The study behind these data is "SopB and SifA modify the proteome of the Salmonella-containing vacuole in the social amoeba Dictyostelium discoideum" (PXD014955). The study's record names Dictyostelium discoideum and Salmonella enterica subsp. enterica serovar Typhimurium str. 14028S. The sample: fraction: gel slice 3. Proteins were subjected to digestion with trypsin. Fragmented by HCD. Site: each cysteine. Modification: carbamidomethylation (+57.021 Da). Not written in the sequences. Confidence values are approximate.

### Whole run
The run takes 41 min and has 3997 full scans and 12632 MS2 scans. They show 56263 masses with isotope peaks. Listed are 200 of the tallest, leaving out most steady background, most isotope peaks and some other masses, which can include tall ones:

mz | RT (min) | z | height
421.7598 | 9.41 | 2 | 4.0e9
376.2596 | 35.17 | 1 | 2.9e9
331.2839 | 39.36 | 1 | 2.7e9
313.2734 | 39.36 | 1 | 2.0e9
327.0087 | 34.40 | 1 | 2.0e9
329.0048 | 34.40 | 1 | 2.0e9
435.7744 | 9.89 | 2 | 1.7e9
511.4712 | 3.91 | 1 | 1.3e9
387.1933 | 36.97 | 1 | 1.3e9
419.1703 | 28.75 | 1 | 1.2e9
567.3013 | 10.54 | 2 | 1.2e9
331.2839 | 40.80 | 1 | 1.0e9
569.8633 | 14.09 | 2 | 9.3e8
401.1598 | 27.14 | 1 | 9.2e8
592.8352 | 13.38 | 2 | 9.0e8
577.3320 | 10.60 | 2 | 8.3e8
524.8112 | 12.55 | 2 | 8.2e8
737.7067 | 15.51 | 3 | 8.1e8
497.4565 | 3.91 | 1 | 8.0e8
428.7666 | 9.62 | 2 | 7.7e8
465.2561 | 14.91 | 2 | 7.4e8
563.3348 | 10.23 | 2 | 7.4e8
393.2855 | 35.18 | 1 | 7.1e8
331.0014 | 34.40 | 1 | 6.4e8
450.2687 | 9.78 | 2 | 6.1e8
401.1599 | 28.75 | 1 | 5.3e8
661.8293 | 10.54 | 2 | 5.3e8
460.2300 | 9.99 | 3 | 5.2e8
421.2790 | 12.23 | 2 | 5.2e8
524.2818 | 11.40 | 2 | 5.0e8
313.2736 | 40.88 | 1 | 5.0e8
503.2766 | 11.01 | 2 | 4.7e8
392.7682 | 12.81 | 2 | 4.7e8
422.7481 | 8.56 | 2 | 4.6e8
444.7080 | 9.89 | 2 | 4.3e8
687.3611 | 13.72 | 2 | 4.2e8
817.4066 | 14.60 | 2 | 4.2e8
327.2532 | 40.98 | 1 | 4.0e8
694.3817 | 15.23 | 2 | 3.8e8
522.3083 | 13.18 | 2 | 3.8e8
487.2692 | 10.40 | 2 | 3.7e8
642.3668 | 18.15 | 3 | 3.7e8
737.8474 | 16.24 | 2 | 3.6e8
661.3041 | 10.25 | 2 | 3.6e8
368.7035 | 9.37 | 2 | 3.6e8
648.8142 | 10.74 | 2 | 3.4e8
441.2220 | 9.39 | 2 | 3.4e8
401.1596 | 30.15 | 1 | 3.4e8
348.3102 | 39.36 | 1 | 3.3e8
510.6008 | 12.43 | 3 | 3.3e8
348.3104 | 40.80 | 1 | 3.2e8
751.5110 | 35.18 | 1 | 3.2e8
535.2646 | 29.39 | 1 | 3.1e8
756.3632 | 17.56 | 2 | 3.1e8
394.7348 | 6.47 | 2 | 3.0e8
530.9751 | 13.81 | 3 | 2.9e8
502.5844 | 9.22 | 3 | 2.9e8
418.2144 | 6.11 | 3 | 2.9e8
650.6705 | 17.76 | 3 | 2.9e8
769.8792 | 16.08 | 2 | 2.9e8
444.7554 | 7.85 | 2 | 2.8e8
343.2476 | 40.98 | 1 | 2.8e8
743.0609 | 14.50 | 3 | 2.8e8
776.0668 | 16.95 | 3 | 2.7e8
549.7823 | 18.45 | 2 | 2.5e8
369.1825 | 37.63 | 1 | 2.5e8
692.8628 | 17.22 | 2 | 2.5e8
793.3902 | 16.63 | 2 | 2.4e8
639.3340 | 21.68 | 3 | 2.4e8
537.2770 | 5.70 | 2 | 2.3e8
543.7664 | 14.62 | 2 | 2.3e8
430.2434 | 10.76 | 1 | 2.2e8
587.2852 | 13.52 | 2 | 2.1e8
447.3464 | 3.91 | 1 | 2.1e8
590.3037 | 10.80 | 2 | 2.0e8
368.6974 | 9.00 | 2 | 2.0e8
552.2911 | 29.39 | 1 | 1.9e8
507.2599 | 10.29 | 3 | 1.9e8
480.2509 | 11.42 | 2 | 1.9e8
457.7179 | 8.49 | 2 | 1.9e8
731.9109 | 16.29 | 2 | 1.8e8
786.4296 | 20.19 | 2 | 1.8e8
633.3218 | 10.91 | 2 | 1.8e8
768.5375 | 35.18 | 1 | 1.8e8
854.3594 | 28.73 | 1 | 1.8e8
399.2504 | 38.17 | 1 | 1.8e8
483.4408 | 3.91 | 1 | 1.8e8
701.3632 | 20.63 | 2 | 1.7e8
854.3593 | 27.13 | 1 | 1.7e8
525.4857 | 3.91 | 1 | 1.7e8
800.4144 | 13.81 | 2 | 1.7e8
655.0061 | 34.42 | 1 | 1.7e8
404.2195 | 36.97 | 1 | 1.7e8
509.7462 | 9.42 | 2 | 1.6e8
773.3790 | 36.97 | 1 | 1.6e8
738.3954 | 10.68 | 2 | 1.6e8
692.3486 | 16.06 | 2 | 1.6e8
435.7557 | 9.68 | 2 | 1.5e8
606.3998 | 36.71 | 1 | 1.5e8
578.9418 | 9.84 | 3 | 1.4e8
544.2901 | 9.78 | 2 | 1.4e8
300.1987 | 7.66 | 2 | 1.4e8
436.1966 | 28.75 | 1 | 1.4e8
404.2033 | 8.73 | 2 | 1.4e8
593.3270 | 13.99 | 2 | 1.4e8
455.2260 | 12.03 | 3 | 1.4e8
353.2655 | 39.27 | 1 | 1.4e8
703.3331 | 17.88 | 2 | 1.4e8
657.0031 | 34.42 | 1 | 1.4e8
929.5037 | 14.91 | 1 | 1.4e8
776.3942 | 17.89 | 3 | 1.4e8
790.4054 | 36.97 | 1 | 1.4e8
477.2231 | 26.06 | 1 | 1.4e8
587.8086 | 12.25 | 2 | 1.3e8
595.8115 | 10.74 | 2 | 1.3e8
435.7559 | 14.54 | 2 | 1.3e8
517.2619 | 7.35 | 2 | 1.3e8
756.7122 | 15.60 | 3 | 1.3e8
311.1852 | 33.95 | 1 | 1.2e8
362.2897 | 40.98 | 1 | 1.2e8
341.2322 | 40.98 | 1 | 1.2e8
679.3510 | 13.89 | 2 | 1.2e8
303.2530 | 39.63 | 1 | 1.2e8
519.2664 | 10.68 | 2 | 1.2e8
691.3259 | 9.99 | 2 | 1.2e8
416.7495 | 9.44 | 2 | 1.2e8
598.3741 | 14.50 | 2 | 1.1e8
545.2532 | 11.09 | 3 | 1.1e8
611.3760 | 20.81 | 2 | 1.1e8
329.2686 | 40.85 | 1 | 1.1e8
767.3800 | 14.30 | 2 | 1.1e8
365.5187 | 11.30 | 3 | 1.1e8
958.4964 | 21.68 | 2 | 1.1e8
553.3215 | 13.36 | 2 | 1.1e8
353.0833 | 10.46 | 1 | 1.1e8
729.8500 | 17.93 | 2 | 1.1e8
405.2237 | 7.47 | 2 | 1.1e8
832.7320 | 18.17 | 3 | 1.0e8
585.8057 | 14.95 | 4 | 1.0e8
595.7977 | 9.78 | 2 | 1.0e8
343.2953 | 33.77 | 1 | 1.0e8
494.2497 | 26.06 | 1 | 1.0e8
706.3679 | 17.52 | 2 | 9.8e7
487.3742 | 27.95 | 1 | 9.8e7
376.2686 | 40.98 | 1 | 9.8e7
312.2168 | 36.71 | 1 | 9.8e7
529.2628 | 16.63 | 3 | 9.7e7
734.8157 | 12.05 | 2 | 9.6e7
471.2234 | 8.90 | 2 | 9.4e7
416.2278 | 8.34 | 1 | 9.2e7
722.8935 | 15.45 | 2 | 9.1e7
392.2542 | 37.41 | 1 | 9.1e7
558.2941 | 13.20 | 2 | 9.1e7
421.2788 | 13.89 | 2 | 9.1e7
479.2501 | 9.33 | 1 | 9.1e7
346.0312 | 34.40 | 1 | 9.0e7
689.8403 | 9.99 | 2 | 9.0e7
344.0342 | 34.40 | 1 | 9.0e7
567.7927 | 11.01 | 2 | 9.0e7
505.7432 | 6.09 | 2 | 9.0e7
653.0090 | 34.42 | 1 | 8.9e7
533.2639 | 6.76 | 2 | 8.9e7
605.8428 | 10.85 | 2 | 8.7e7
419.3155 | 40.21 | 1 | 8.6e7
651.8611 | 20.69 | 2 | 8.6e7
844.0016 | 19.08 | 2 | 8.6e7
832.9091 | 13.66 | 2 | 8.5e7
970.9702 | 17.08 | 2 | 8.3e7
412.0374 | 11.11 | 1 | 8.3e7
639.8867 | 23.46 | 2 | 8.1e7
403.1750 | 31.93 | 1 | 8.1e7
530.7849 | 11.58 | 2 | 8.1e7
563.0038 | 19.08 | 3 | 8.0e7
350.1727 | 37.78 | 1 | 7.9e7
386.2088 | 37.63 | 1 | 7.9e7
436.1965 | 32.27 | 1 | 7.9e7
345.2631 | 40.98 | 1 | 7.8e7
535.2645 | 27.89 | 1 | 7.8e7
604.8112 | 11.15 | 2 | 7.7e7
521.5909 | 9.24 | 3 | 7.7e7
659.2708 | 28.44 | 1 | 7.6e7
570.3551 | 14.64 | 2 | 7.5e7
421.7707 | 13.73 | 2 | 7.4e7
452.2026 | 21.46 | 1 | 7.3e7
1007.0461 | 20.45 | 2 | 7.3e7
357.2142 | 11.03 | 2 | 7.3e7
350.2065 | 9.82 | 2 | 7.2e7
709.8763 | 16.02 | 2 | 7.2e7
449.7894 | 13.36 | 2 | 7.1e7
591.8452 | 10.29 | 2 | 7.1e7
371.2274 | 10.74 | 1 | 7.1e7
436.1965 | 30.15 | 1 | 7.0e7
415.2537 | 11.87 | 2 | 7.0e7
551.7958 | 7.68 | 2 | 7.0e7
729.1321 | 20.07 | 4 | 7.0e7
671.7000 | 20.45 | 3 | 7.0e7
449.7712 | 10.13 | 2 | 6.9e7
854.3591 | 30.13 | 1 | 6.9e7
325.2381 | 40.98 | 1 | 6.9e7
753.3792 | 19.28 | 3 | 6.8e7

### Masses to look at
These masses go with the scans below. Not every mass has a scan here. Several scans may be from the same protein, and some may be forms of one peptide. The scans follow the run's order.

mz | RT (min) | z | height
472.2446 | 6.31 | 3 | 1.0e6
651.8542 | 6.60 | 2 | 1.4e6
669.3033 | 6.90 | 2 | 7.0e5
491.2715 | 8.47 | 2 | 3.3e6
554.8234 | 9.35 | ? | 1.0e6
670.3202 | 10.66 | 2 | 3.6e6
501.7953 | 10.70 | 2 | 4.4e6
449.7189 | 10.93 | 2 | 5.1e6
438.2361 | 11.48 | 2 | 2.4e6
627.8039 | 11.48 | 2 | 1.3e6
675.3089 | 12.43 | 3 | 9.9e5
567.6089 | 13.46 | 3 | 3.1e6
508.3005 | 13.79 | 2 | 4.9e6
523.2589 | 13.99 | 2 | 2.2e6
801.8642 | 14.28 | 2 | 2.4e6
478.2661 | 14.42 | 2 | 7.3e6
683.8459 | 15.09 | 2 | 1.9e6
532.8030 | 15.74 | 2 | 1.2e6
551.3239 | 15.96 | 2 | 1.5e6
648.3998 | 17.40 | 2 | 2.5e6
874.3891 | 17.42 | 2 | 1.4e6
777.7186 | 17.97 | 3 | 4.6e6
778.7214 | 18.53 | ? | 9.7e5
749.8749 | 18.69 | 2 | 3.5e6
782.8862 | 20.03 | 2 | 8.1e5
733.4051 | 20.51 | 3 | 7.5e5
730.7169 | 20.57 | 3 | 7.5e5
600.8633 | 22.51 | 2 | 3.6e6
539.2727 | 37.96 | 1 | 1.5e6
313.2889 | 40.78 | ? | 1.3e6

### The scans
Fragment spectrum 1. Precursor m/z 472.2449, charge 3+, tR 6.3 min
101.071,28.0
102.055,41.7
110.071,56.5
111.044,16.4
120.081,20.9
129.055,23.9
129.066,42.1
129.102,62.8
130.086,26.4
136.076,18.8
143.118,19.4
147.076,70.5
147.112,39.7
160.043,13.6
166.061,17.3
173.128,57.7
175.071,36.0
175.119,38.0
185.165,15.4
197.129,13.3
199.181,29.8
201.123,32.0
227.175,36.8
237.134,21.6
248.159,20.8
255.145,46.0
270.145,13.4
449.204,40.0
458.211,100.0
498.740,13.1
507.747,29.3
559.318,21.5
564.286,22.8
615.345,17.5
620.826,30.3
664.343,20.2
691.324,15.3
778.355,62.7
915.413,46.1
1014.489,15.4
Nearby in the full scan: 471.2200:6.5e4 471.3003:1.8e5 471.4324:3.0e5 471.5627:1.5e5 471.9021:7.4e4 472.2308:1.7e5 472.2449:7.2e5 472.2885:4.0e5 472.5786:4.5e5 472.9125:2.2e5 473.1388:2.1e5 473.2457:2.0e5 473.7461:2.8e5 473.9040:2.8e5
Peptide call: SSLLVHSDAEQTK [99%]
From: Myosin-I heavy chain (myoI, Q9U1M8)
Annotated peaks: 101.071 Imm-Q, 102.055 Imm-E, 110.071 Imm-H, 129.102 y1-H2O, 130.086 y1-NH3, 147.076 a2, 147.112 y1, 173.128 internal-SL-CO, 175.071 b2, 199.181 internal-LL-CO, 201.123 internal-SL, 227.175 internal-LL, 237.134 internal-VH, 248.159 y2, 270.145 b3-H2O, 449.204 y8-H2O(2+), 458.211 y8(2+), 498.740 y9-H2O(2+), 507.747 y9(2+), 564.286 y10(2+), 620.826 y11(2+), 664.343 y12(2+), 691.324 y6, 778.355 y7, 915.413 y8, 1014.489 y9

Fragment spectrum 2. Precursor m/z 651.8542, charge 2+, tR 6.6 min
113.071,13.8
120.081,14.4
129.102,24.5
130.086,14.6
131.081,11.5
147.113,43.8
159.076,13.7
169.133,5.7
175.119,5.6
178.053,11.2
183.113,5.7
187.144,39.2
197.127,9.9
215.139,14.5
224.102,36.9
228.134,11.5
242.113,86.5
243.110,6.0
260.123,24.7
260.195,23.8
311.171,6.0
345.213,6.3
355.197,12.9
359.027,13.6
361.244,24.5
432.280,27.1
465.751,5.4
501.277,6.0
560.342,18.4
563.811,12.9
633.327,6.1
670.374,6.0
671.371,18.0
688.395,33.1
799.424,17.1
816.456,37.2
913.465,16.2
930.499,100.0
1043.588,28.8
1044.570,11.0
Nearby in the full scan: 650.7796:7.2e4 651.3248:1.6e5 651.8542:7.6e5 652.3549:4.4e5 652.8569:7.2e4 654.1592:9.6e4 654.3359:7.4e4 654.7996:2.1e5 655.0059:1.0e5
Peptide call: ASTLNQQQATLK [99%]
From: Myosin-I heavy chain (myoI, Q9U1M8)
Annotated peaks: 129.102 y1-H2O, 130.086 y1-NH3, 131.081 a2, 147.113 y1, 159.076 b2, 187.144 internal-TL-CO, 197.127 internal-TL-H2O, 215.139 internal-TL, 228.134 internal-LN, 242.113 b3-H2O, 243.110 internal-NQ, 260.123 b3, 260.195 y2, 355.197 b4-H2O, 361.244 y3, 432.280 y4, 465.751 y8(2+), 560.342 y5, 563.811 y10-H2O(2+), 671.371 y6-NH3, 688.395 y6, 799.424 y7-NH3, 816.456 y7, 913.465 y8-NH3, 930.499 y8, 1043.588 y9

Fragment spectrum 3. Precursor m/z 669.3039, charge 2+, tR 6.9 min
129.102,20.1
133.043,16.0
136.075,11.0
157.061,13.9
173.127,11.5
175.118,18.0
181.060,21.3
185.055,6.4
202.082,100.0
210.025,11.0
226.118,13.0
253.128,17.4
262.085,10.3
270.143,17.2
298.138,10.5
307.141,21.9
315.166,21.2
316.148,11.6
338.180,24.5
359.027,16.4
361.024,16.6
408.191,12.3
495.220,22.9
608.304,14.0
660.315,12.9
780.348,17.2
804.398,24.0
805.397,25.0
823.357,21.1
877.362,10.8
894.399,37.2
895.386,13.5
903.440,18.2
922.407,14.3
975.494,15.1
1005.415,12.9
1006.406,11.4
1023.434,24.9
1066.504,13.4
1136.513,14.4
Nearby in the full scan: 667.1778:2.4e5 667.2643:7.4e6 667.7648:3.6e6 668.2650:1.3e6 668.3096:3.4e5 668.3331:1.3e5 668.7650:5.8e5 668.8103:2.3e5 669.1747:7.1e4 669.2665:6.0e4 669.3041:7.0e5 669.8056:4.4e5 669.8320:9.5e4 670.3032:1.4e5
Peptide call: SNLENGDISTCK [99%]
From: Myosin-I heavy chain (myoI, Q9U1M8)
Annotated peaks: 129.102 y1-H2O, 133.043 Imm-C(cam), 185.055 b2-NH3, 202.082 b2, 262.085 internal-TC, 298.138 b3-NH3, 307.141 y2, 315.166 b3, 316.148 internal-DIS, 408.191 y3, 495.220 y4, 608.304 y5, 780.348 y7, 877.362 y8-NH3, 894.399 y8, 1005.415 y9-H2O, 1006.406 y9-NH3, 1023.434 y9, 1136.513 y10

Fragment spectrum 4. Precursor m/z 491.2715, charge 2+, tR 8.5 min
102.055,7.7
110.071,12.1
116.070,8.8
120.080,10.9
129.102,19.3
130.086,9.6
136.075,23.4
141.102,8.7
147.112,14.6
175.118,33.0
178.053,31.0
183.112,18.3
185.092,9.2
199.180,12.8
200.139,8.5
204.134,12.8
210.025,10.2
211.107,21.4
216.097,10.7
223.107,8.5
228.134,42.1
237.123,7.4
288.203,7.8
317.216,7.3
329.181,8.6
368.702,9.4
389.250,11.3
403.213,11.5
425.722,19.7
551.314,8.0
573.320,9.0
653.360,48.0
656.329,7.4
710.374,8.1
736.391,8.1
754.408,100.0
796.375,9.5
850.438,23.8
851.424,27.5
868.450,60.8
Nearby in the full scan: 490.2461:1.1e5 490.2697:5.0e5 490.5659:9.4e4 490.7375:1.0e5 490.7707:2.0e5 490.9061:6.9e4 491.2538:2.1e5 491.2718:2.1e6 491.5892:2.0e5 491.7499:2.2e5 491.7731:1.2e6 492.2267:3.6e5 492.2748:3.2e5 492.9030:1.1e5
Peptide call: INTYTTIR [99%]
From: Myosin-I heavy chain (myoI, Q9U1M8)
Annotated peaks: 136.075 Imm-Y, 175.118 y1, 200.139 a2, 211.107 b2-NH3, 216.097 internal-NT, 228.134 b2, 288.203 y2, 329.181 b3, 368.702 y6-H2O(2+), 389.250 y3, 425.722 y7-H2O(2+), 653.360 y5, 736.391 y6-H2O, 754.408 y6, 850.438 y7-H2O, 851.424 y7-NH3, 868.450 y7

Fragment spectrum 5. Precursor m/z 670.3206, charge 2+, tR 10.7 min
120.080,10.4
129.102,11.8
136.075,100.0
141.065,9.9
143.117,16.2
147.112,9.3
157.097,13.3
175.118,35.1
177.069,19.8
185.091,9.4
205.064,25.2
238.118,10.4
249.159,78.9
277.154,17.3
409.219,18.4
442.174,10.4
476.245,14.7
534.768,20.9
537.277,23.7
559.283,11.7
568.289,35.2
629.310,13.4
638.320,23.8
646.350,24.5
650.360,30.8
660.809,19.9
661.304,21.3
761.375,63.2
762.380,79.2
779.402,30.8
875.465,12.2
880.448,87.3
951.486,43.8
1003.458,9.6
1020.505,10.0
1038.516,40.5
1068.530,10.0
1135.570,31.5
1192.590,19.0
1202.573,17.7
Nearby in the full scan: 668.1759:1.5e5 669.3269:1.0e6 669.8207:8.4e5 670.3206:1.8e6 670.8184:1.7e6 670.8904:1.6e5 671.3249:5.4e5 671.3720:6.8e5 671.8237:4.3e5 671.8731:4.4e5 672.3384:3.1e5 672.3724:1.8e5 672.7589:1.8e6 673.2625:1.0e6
Peptide call: M[+15.9949]GPSATEIQSFR [99%]
From: Myosin-I heavy chain (myoI, Q9U1M8)
Annotated peaks: 120.080 Imm-F, 141.065 b2-CH4SO, 157.097 internal-PS-CO, 175.118 y1, 177.069 a2, 185.091 internal-PS, 205.064 b2, 238.118 b3-CH4SO, 409.219 y3, 442.174 b5-H2O, 476.245 y8(2+), 537.277 y4, 559.283 y10-H2O(2+), 568.289 y10(2+), 638.320 parent-CH4SO(2+), 650.360 y5, 762.380 y6-NH3, 779.402 y6, 880.448 y7, 951.486 y8, 1020.505 y9-H2O, 1038.516 y9, 1135.570 y10, 1192.590 y11

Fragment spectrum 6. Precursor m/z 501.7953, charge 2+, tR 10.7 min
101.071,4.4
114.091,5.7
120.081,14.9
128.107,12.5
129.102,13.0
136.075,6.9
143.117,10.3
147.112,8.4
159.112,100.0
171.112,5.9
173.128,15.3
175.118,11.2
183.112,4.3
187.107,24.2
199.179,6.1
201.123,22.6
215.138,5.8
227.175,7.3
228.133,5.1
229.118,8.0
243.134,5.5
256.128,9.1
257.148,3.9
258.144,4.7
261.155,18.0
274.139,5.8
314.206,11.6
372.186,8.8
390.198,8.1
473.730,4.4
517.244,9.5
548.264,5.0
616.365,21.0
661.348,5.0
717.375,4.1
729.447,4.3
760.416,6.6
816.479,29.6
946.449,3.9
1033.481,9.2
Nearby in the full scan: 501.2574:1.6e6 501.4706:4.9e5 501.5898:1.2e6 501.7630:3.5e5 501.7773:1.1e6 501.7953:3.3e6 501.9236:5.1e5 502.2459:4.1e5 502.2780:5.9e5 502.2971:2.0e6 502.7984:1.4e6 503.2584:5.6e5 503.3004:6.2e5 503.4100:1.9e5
Peptide call: SVSIILENK [99%]
From: Myosin-I heavy chain (myoI, Q9U1M8)
Annotated peaks: 129.102 y1-H2O, 147.112 y1, 159.112 a2, 173.128 internal-SI-CO, 183.112 internal-SI-H2O, 187.107 b2, 199.179 internal-II-CO, 201.123 internal-SI, 215.138 internal-LE-CO, 227.175 internal-II, 243.134 internal-LE, 256.128 b3-H2O, 261.155 y2, 274.139 b3, 314.206 internal-SII, 372.186 y3-H2O, 390.198 y3, 616.365 y5, 729.447 y6, 816.479 y7

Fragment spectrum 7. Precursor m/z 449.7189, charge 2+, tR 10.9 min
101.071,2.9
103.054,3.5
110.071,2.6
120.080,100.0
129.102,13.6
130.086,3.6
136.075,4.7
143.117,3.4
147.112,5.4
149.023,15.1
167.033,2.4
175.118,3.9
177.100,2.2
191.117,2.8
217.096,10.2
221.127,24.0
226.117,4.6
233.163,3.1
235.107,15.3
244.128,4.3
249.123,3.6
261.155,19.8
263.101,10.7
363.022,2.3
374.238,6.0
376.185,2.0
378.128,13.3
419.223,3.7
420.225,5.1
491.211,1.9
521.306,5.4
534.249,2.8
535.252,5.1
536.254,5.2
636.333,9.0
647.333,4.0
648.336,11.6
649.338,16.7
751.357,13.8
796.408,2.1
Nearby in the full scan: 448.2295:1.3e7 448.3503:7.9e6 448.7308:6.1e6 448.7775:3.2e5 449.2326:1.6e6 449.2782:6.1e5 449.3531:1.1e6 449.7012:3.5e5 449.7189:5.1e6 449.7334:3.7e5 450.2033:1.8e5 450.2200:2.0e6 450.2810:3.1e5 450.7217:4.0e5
Peptide call: FDDFINK [99%]
From: Myosin-I heavy chain (myoI, Q9U1M8)
Annotated peaks: 120.080 Imm-F, 129.102 y1-H2O, 130.086 y1-NH3, 147.112 y1, 235.107 a2, 244.128 y2-NH3, 261.155 y2, 263.101 b2, 374.238 y3, 376.185 y6(2+), 378.128 b3, 491.211 internal-DDFI, 521.306 y4, 636.333 y5, 751.357 y6

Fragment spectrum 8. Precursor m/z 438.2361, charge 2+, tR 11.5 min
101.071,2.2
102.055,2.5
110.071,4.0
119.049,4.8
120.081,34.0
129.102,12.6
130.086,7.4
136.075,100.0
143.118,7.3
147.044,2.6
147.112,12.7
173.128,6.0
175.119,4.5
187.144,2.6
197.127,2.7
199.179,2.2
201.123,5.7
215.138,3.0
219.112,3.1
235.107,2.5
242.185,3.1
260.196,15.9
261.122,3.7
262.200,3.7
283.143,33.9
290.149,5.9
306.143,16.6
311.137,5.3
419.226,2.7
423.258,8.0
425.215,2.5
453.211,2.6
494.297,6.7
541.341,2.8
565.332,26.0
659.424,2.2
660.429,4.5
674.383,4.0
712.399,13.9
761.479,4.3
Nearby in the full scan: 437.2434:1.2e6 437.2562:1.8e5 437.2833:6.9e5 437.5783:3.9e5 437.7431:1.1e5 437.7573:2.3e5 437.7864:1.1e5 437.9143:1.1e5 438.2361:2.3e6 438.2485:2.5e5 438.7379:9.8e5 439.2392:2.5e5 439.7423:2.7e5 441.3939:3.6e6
Peptide call: YFAAYLK [99%]
From: Myosin-I heavy chain (myoI, Q9U1M8)
Annotated peaks: 120.081 Imm-F, 129.102 y1-H2O, 130.086 y1-NH3, 136.075 Imm-Y, 147.112 y1, 219.112 internal-FA, 235.107 internal-AY, 242.185 y2-H2O, 260.196 y2, 283.143 a2, 290.149 internal-FAA, 306.143 internal-AAY, 311.137 b2, 419.226 internal-AAYL, 423.258 y3, 425.215 a4, 453.211 b4, 494.297 y4, 565.332 y5, 712.399 y6

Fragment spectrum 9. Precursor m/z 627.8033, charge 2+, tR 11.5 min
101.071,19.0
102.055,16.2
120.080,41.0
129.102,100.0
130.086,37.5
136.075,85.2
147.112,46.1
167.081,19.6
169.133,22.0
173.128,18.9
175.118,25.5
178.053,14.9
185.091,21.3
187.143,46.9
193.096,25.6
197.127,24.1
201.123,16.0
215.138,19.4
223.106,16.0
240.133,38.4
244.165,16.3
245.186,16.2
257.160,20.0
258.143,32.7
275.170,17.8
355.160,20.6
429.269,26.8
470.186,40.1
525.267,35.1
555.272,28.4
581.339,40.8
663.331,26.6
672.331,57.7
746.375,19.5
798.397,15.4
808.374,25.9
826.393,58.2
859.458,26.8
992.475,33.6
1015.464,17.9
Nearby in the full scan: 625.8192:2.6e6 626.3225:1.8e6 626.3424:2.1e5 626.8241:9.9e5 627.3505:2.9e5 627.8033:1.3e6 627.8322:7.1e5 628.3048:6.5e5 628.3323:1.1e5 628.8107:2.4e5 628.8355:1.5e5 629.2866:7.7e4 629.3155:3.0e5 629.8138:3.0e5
Peptide call: [-17.0265]-QKDDIFSYQK [99%]
From: Myosin-I heavy chain (myoI, Q9U1M8)
Annotated peaks: 101.071 Imm-Q, 120.080 Imm-F, 129.102 y1-H2O, 130.086 y1-NH3, 136.075 Imm-Y, 147.112 y1, 223.106 b2-NH3, 240.133 b2, 257.160 y2-H2O, 258.143 y2-NH3, 275.170 y2, 355.160 b3, 470.186 b4, 525.267 y4, 672.331 y5, 1015.464 y8

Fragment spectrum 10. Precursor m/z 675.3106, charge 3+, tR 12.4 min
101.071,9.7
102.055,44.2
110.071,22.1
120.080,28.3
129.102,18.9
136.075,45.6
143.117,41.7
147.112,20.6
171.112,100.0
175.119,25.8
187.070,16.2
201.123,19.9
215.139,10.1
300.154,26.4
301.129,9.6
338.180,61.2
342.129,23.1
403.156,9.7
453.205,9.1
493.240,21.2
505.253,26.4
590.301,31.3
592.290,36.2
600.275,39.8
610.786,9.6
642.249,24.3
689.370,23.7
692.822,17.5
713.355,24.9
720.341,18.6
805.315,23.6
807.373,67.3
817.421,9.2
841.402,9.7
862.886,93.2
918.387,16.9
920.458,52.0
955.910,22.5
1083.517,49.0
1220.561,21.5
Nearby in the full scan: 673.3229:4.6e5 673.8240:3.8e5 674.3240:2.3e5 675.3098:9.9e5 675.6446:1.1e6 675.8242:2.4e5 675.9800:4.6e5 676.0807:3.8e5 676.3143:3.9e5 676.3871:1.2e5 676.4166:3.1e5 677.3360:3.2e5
Peptide call: LGEPEDYHYLSQSGCIR [99%]
From: Myosin-I heavy chain (myoI, Q9U1M8)
Annotated peaks: 101.071 Imm-Q, 102.055 Imm-E, 110.071 Imm-H, 136.075 Imm-Y, 143.117 a2, 171.112 b2, 175.119 y1, 187.070 internal-GE, 201.123 internal-LS, 300.154 b3, 301.129 internal-YH, 342.129 internal-PED, 505.253 y4, 592.290 y5, 600.275 b10-H2O(2+), 610.786 y10(2+), 642.249 internal-PEDYH, 720.341 y6, 805.315 internal-PEDYHY, 807.373 y7, 862.886 y14(2+), 920.458 y8, 955.910 y16(2+), 1083.517 y9

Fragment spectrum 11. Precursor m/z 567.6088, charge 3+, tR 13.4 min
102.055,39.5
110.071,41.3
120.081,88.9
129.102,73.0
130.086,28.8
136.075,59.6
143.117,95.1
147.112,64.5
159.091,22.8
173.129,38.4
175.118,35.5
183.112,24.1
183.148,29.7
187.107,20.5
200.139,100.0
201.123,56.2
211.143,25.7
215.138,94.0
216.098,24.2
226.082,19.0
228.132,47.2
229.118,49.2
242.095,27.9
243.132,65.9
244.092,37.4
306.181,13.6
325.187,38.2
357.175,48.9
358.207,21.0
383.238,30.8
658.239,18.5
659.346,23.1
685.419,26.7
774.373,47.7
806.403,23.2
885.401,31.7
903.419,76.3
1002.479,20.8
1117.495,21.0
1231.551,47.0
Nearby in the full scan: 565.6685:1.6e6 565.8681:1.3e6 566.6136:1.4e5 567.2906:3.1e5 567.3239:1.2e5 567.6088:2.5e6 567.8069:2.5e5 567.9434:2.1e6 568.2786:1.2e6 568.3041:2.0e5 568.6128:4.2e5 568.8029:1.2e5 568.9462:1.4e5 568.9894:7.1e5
Peptide call: IENINDVEDFEHVK [99%]
From: Myosin-I heavy chain (myoI, Q9U1M8)
Annotated peaks: 102.055 Imm-E, 110.071 Imm-H, 120.081 Imm-F, 129.102 y1-H2O, 130.086 y1-NH3, 147.112 y1, 200.139 internal-NI-CO, 201.123 internal-VE-CO, 215.138 a2, 216.098 internal-EN-CO, 226.082 internal-EN-H2O, 228.132 internal-NI, 229.118 internal-VE, 243.132 b2, 244.092 internal-EN, 357.175 b3, 383.238 y3, 659.346 y5, 774.373 y6, 885.401 y7-H2O, 903.419 y7, 1002.479 y8, 1117.495 y9, 1231.551 y10

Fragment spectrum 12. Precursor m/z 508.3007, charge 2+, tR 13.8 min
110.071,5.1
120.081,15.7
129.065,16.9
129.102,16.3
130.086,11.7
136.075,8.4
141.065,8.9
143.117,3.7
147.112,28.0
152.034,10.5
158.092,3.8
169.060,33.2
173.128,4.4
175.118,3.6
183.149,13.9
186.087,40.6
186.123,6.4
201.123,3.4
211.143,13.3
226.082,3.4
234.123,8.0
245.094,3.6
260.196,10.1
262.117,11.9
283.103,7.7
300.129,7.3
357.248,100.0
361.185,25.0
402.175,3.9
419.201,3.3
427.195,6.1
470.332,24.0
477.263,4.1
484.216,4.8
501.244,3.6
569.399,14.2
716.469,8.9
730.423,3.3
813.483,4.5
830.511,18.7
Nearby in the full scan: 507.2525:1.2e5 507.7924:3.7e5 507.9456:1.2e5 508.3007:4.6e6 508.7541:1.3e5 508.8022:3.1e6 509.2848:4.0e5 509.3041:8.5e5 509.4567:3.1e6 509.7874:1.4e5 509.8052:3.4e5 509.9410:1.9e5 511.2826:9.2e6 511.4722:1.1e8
Peptide call: GQNFVIPLK [99%]
From: Myosin-I heavy chain (myoI, Q9U1M8)
Annotated peaks: 120.081 Imm-F, 129.102 y1-H2O, 130.086 y1-NH3, 147.112 y1, 158.092 a2, 169.060 b2-NH3, 183.149 internal-IP-CO, 186.087 b2, 211.143 internal-IP, 234.123 internal-NF-CO, 260.196 y2, 262.117 internal-NF, 283.103 b3-NH3, 300.129 b3, 357.248 y3, 361.185 internal-NFV, 470.332 y4, 569.399 y5, 716.469 y6, 813.483 y7-NH3, 830.511 y7

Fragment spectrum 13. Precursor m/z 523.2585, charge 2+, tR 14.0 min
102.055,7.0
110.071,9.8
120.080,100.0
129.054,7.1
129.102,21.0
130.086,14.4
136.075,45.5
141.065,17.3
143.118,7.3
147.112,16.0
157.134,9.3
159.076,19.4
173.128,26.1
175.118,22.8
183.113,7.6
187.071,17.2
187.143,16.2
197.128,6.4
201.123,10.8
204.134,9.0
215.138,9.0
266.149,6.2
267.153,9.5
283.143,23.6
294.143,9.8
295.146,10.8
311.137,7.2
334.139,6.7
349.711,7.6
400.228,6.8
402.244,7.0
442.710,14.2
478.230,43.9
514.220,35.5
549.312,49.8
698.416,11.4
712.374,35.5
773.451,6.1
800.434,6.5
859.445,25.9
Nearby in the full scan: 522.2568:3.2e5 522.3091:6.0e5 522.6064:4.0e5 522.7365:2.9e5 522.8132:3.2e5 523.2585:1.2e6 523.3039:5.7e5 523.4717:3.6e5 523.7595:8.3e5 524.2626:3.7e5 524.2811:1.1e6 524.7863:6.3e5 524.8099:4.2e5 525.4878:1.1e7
Peptide call: GEFYFQVR [85%]
From: Myosin-I heavy chain (myoI, Q9U1M8)
Annotated peaks: 102.055 Imm-E, 120.080 Imm-F, 136.075 Imm-Y, 159.076 a2, 175.118 y1, 187.071 b2, 283.143 internal-FY-CO, 311.137 internal-FY, 334.139 b3, 402.244 y3, 549.312 y4, 712.374 y5, 859.445 y6

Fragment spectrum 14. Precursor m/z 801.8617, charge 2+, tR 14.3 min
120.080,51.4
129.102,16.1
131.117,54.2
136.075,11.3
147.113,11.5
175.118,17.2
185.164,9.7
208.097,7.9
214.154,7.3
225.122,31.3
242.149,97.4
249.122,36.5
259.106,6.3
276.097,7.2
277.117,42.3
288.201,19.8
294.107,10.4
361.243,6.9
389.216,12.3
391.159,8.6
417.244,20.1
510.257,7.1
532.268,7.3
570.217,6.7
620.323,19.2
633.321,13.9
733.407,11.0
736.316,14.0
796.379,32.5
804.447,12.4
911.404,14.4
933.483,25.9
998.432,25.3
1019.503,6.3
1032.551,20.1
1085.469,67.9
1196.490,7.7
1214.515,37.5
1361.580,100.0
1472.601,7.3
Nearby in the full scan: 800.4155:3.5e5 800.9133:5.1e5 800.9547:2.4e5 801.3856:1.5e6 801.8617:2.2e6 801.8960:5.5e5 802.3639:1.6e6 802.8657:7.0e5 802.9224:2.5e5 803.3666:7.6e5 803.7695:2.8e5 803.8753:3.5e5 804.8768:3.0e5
Peptide call: LQFESSDYTDEIR [90%]
From: Myosin-I heavy chain (myoI, Q9U1M8)
Annotated peaks: 120.080 Imm-F, 136.075 Imm-Y, 175.118 y1, 214.154 a2, 225.122 b2-NH3, 242.149 b2, 249.122 internal-FE-CO, 259.106 internal-FE-H2O, 277.117 internal-FE, 288.201 y2, 389.216 b3, 417.244 y3, 532.268 y4, 633.321 y5, 736.316 y12-H2O(2+), 796.379 y6, 911.404 y7, 998.432 y8, 1085.469 y9, 1196.490 y10-H2O, 1214.515 y10, 1361.580 y11, 1472.601 y12-NH3

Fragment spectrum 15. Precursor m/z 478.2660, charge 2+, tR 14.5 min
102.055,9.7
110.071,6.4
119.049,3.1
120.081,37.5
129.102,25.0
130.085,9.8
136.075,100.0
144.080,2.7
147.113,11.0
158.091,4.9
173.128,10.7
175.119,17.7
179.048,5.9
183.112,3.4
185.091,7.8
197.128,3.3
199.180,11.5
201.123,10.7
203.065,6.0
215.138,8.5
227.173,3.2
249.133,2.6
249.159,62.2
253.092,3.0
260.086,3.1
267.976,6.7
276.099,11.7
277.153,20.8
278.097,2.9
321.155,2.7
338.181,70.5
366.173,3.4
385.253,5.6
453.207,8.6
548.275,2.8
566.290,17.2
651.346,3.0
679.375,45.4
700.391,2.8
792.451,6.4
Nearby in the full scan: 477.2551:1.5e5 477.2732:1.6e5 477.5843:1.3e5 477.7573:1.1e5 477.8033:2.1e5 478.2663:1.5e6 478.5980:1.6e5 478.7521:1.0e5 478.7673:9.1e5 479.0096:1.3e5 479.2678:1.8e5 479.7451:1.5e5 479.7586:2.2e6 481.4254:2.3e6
Peptide call: YLILDYR [95%]
From: Myosin-I heavy chain (myoI, Q9U1M8)
Annotated peaks: 136.075 Imm-Y, 158.091 y1-NH3, 175.119 y1, 199.180 internal-LI-CO, 227.173 internal-LI, 249.159 a2, 277.153 b2, 321.155 y2-NH3, 338.181 y2, 453.207 y3, 548.275 y4-H2O, 566.290 y4, 679.375 y5, 792.451 y6

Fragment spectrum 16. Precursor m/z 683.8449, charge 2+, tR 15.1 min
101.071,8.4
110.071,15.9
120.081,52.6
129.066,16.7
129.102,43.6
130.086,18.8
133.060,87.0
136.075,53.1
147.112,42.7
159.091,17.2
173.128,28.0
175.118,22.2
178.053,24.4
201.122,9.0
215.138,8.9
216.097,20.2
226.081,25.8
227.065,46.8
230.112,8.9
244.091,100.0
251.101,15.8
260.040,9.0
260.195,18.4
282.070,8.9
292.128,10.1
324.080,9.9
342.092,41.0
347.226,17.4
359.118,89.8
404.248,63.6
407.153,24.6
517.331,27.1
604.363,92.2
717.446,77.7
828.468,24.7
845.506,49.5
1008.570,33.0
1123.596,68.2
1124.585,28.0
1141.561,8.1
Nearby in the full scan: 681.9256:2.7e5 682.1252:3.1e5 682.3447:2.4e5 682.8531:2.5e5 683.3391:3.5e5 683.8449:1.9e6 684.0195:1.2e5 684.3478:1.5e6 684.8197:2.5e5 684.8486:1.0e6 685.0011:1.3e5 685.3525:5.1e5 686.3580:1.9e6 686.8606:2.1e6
Peptide call: DQDYQISIGSLK [99%]
From: Myosin-I heavy chain (myoI, Q9U1M8)
Annotated peaks: 101.071 Imm-Q, 129.102 y1-H2O, 130.086 y1-NH3, 136.075 Imm-Y, 147.112 y1, 173.128 internal-IS-CO, 201.122 internal-IS, 216.097 a2, 226.081 b2-H2O, 227.065 b2-NH3, 244.091 b2, 260.195 y2, 292.128 internal-YQ, 342.092 b3-NH3, 347.226 y3, 359.118 b3, 404.248 y4, 407.153 internal-QDY, 517.331 y5, 604.363 y6, 717.446 y7, 845.506 y8, 1008.570 y9, 1123.596 y10

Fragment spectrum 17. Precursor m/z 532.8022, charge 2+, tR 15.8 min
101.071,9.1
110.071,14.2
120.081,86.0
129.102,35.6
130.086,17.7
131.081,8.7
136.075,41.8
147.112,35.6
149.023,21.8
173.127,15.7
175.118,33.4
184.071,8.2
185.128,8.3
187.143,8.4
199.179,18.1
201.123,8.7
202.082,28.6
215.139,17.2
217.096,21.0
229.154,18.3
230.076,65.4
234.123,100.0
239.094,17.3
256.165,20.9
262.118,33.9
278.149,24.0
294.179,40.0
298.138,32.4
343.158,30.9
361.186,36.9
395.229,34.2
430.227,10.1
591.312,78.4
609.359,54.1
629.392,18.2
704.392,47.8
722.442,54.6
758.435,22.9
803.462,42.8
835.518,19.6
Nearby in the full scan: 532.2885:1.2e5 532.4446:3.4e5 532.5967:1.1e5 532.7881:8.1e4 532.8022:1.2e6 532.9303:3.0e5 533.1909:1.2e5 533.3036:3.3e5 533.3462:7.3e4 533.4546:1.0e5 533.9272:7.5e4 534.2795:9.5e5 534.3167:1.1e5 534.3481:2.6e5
Peptide call: NDIITITFK [99%]
From: Myosin-I heavy chain (myoI, Q9U1M8)
Annotated peaks: 120.081 Imm-F, 129.102 y1-H2O, 130.086 y1-NH3, 147.112 y1, 202.082 a2, 230.076 b2, 294.179 y2, 343.158 b3, 395.229 y3, 609.359 y5, 722.442 y6, 835.518 y7

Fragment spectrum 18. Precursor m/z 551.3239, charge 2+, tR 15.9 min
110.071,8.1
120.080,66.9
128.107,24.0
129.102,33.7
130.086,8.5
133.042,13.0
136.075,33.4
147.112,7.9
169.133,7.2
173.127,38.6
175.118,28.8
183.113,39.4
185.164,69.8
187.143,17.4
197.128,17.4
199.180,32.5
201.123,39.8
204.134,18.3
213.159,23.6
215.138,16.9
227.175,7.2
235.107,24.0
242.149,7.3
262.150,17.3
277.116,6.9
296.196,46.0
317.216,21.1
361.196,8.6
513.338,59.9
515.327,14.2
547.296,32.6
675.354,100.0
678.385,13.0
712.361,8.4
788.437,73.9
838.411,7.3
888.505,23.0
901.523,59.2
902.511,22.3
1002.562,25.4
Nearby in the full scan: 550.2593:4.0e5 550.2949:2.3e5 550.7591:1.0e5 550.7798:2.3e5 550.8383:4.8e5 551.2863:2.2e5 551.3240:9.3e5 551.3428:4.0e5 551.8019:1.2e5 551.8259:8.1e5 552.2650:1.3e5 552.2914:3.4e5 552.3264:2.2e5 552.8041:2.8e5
Peptide call: VTLIQSVWR [99%]
From: Myosin-I heavy chain (myoI, Q9U1M8)
Annotated peaks: 173.127 a2, 175.118 y1, 183.113 b2-H2O, 187.143 internal-TL-CO, 197.128 internal-TL-H2O, 199.180 internal-LI-CO, 201.123 b2, 215.138 internal-TL, 227.175 internal-LI, 242.149 internal-IQ, 296.196 b3-H2O, 361.196 y2, 547.296 y4, 675.354 y5, 788.437 y6, 901.523 y7, 1002.562 y8

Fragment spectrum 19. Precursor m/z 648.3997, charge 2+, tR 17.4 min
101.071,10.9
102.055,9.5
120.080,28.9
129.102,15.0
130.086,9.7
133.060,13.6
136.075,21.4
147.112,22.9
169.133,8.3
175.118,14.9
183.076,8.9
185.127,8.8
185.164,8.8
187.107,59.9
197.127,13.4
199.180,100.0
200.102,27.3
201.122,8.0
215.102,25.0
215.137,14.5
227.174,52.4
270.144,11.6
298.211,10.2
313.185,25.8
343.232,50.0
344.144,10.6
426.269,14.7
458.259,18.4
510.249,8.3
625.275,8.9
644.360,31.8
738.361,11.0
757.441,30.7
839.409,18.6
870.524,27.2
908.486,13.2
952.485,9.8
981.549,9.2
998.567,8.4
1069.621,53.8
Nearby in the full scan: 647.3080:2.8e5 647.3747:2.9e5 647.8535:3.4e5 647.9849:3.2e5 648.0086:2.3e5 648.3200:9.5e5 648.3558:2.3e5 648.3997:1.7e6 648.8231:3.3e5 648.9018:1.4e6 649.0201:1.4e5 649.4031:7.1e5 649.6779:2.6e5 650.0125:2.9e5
Peptide call: IIAQLLSVDPVK [99%]
From: Myosin-I heavy chain (myoI, Q9U1M8)
Annotated peaks: 101.071 Imm-Q, 129.102 y1-H2O, 130.086 y1-NH3, 147.112 y1, 169.133 internal-PV-CO, 185.127 internal-IA, 187.107 internal-SV, 197.127 internal-PV, 199.180 a2, 200.102 internal-AQ, 201.122 internal-LS, 215.102 internal-VD, 227.174 b2, 298.211 b3, 313.185 internal-IAQ, 343.232 y3, 426.269 b4, 458.259 y4, 644.360 y6, 757.441 y7, 870.524 y8, 981.549 y9-NH3, 1069.621 y10

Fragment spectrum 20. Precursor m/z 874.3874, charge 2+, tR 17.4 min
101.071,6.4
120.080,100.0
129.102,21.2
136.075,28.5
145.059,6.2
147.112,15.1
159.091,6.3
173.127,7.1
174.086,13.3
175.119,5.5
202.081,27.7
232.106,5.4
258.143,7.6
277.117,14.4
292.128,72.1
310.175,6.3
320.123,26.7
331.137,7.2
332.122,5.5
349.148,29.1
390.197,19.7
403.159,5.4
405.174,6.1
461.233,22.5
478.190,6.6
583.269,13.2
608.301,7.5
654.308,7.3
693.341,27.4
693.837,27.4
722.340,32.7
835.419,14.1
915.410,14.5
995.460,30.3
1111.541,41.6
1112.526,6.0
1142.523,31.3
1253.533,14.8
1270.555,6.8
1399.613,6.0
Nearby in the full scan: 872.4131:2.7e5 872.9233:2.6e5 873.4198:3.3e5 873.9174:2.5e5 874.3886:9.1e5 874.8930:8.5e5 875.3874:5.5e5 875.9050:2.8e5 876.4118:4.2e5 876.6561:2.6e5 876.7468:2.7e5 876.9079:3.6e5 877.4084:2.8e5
Peptide call: NSFEQFCINFANEK [99%]
From: Myosin-I heavy chain (myoI, Q9U1M8)
Annotated peaks: 101.071 Imm-Q, 120.080 Imm-F, 129.102 y1-H2O, 147.112 y1, 174.086 a2, 202.081 b2, 258.143 y2-H2O, 277.117 internal-FE, 331.137 b3-H2O, 332.122 b3-NH3, 349.148 b3, 390.197 y3, 405.174 internal-FEQ, 461.233 y4, 478.190 b4, 608.301 y5, 722.340 y6, 835.419 y7, 995.460 y8, 1142.523 y9, 1399.613 y11

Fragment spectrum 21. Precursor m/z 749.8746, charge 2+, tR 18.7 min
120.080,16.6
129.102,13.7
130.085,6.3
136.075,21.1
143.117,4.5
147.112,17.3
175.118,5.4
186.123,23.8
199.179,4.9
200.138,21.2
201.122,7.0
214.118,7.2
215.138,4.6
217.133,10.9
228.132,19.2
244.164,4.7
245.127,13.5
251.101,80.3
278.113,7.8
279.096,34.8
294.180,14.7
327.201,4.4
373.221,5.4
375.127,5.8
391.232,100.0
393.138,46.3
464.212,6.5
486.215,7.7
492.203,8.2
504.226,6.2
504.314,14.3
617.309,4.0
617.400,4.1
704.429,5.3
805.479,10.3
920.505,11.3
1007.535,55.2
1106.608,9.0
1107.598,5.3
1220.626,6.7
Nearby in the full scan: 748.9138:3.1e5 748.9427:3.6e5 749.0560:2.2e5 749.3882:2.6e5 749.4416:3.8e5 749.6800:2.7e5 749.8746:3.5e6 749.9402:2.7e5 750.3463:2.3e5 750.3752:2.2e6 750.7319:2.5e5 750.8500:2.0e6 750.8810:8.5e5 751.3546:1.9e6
Peptide call: DYNVSDTSLLPFK [99%]
From: Myosin-I heavy chain (myoI, Q9U1M8)
Annotated peaks: 120.080 Imm-F, 129.102 y1-H2O, 130.085 y1-NH3, 136.075 Imm-Y, 147.112 y1, 186.123 internal-NV-CO, 201.122 internal-SL, 214.118 internal-NV, 217.133 internal-PF-CO, 245.127 internal-PF, 251.101 a2, 278.113 internal-YN, 279.096 b2, 294.180 y2, 373.221 y3-H2O, 375.127 b3-H2O, 391.232 y3, 393.138 b3, 464.212 a4, 492.203 b4, 504.314 y4, 617.400 y5, 704.429 y6, 805.479 y7, 920.505 y8, 1007.535 y9, 1106.608 y10

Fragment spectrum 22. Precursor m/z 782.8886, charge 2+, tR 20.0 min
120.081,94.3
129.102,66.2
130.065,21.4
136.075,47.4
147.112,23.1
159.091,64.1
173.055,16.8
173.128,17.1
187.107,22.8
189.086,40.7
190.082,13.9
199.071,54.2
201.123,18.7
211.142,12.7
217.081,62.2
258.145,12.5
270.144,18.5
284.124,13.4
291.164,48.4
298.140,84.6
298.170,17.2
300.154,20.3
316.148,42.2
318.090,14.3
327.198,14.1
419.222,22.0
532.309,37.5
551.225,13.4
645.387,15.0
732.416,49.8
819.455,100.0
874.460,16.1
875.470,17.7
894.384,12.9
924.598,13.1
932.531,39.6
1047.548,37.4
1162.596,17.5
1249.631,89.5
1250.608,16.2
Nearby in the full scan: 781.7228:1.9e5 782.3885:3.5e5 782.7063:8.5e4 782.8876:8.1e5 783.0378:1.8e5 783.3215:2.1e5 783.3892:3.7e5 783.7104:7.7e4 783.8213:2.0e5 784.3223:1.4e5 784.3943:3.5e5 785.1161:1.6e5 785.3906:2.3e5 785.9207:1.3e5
Peptide call: DTVSDDLSSLLQGSK [99%]
From: Myosin-I heavy chain (myoI, Q9U1M8)
Annotated peaks: 129.102 y1-H2O, 147.112 y1, 173.128 internal-TV-CO, 187.107 internal-VS, 189.086 a2, 199.071 b2-H2O, 201.123 internal-TV, 217.081 b2, 291.164 y3, 298.140 b3-H2O, 316.148 b3, 318.090 internal-SDD, 419.222 y4, 532.309 y5, 645.387 y6, 732.416 y7, 819.455 y8, 932.531 y9, 1047.548 y10, 1162.596 y11, 1249.631 y12

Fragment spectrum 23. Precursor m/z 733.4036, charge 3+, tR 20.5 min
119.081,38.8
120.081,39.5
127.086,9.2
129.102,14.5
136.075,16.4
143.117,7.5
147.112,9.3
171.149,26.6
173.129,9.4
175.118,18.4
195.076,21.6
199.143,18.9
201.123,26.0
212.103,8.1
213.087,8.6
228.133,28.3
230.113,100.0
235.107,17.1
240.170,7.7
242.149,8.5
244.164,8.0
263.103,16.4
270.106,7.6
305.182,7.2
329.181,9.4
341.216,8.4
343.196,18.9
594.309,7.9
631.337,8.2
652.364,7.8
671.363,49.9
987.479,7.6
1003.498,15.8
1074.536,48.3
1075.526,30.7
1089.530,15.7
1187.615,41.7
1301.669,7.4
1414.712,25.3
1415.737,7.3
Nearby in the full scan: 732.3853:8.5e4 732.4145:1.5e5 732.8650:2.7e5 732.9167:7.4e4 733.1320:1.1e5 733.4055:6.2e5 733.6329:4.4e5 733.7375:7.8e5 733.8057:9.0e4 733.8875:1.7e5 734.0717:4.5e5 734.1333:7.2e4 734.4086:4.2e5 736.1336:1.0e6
Peptide call: TQLQSLINILSSTQPHYVR [90%]
From: Myosin-I heavy chain (myoI, Q9U1M8)
Annotated peaks: 136.075 Imm-Y, 173.129 internal-SL-CO, 175.118 y1, 201.123 internal-SL, 212.103 b2-H2O, 213.087 b2-NH3, 228.133 internal-IN, 230.113 b2, 242.149 internal-QL, 329.181 internal-LQS, 341.216 internal-LIN, 343.196 b3, 594.309 y10(2+), 671.363 b6, 1074.536 y9, 1187.615 y10

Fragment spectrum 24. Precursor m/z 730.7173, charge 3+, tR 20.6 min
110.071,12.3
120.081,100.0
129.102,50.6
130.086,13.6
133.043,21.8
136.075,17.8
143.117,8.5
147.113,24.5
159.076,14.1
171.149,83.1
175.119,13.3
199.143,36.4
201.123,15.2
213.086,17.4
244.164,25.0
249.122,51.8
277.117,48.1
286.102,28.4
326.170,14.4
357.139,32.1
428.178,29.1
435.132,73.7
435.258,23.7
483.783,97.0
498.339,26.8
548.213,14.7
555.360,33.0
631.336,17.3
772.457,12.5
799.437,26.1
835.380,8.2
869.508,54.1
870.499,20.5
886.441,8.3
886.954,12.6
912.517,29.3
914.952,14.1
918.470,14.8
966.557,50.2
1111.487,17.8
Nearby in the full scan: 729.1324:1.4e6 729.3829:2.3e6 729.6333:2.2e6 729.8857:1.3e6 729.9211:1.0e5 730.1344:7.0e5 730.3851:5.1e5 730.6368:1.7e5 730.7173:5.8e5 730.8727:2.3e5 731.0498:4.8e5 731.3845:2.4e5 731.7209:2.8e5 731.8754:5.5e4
Peptide call: FEVDESKFELPPGIENVLK [90%]
From: Myosin-I heavy chain (myoI, Q9U1M8)
Annotated peaks: 120.081 Imm-F, 129.102 y1-H2O, 130.086 y1-NH3, 147.113 y1, 249.122 a2, 277.117 b2, 435.258 y8(2+), 483.783 y9(2+), 772.457 y7, 835.380 b7, 869.508 y8, 966.557 y9, 1111.487 b9

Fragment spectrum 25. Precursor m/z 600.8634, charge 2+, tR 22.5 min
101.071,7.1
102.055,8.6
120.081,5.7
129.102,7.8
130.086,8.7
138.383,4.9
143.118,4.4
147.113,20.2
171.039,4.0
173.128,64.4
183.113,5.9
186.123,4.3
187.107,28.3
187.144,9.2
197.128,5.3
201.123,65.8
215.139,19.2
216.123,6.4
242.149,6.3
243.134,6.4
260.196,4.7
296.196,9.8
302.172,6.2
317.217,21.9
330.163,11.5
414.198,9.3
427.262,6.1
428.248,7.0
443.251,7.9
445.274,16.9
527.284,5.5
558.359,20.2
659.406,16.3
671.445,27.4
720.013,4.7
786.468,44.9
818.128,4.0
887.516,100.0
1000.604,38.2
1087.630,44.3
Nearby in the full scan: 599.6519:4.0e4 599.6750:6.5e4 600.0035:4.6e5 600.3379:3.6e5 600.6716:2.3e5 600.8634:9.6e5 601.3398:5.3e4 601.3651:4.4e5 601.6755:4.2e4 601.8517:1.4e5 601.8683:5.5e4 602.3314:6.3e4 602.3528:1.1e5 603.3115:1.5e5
Peptide call: ISITDLLQGLK [99%]
From: Myosin-I heavy chain (myoI, Q9U1M8)
Annotated peaks: 101.071 Imm-Q, 129.102 y1-H2O, 130.086 y1-NH3, 147.113 y1, 173.128 a2, 183.113 b2-H2O, 187.144 internal-IT-CO, 197.128 internal-IT-H2O, 201.123 b2, 215.139 internal-IT, 242.149 internal-LQ, 260.196 y2, 296.196 b3-H2O, 302.172 internal-SIT, 317.217 y3, 330.163 internal-ITD, 427.262 y4-H2O, 428.248 y4-NH3, 443.251 internal-ITDL, 445.274 y4, 558.359 y5, 671.445 y6, 786.468 y7, 887.516 y8, 1000.604 y9, 1087.630 y10

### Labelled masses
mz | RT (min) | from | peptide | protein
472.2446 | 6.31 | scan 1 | SSLLVHSDAEQTK | myoI
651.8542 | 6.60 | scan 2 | ASTLNQQQATLK | myoI
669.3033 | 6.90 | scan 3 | SNLENGDISTCK | myoI
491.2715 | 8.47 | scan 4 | INTYTTIR | myoI
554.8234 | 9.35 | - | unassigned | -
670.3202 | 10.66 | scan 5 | M[+15.9949]GPSATEIQSFR | myoI
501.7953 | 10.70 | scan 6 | SVSIILENK | myoI
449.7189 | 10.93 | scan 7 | FDDFINK | myoI
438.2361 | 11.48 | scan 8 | YFAAYLK | myoI
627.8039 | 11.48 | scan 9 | [-17.0265]-QKDDIFSYQK | myoI
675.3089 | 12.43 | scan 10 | LGEPEDYHYLSQSGCIR | myoI
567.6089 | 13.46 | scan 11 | IENINDVEDFEHVK | myoI
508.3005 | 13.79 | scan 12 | GQNFVIPLK | myoI
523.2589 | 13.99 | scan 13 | GEFYFQVR | myoI
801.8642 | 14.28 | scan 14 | LQFESSDYTDEIR | myoI
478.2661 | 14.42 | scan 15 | YLILDYR | myoI
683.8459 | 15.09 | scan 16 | DQDYQISIGSLK | myoI
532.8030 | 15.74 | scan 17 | NDIITITFK | myoI
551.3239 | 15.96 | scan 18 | VTLIQSVWR | myoI
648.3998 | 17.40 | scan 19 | IIAQLLSVDPVK | myoI
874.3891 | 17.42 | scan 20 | NSFEQFCINFANEK | myoI
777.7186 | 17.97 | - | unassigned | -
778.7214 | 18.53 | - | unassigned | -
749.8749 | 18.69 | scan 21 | DYNVSDTSLLPFK | myoI
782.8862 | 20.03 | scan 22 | DTVSDDLSSLLQGSK | myoI
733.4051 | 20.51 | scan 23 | TQLQSLINILSSTQPHYVR | myoI
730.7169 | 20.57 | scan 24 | FEVDESKFELPPGIENVLK | myoI
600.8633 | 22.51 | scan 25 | ISITDLLQGLK | myoI
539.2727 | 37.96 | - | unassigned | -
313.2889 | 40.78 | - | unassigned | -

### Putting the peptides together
- Scans 1, 2, 3, 4, 5, 6, 7, 8, 9, 10, 11, 12, 13, 14, 15, 16, 17, 18, 19, 20, 21, 22, 23, 24 and 25: 25 peptides of Myosin-I heavy chain (myoI, Q9U1M8). These scans cover residues 220-250, 303-314, 328-336, 391-404, 514-528, 563-581, 632-638, 695-703, 928-938, 947-965, 1148-1157, 1162-1174, 1262-1268, 1448-1472, 1493-1499, 1584-1592, 1628-1640, 1642-1650, 1870-1881, 2040-2063, 2076-2083 and 2138-2145 of its 2357 residues.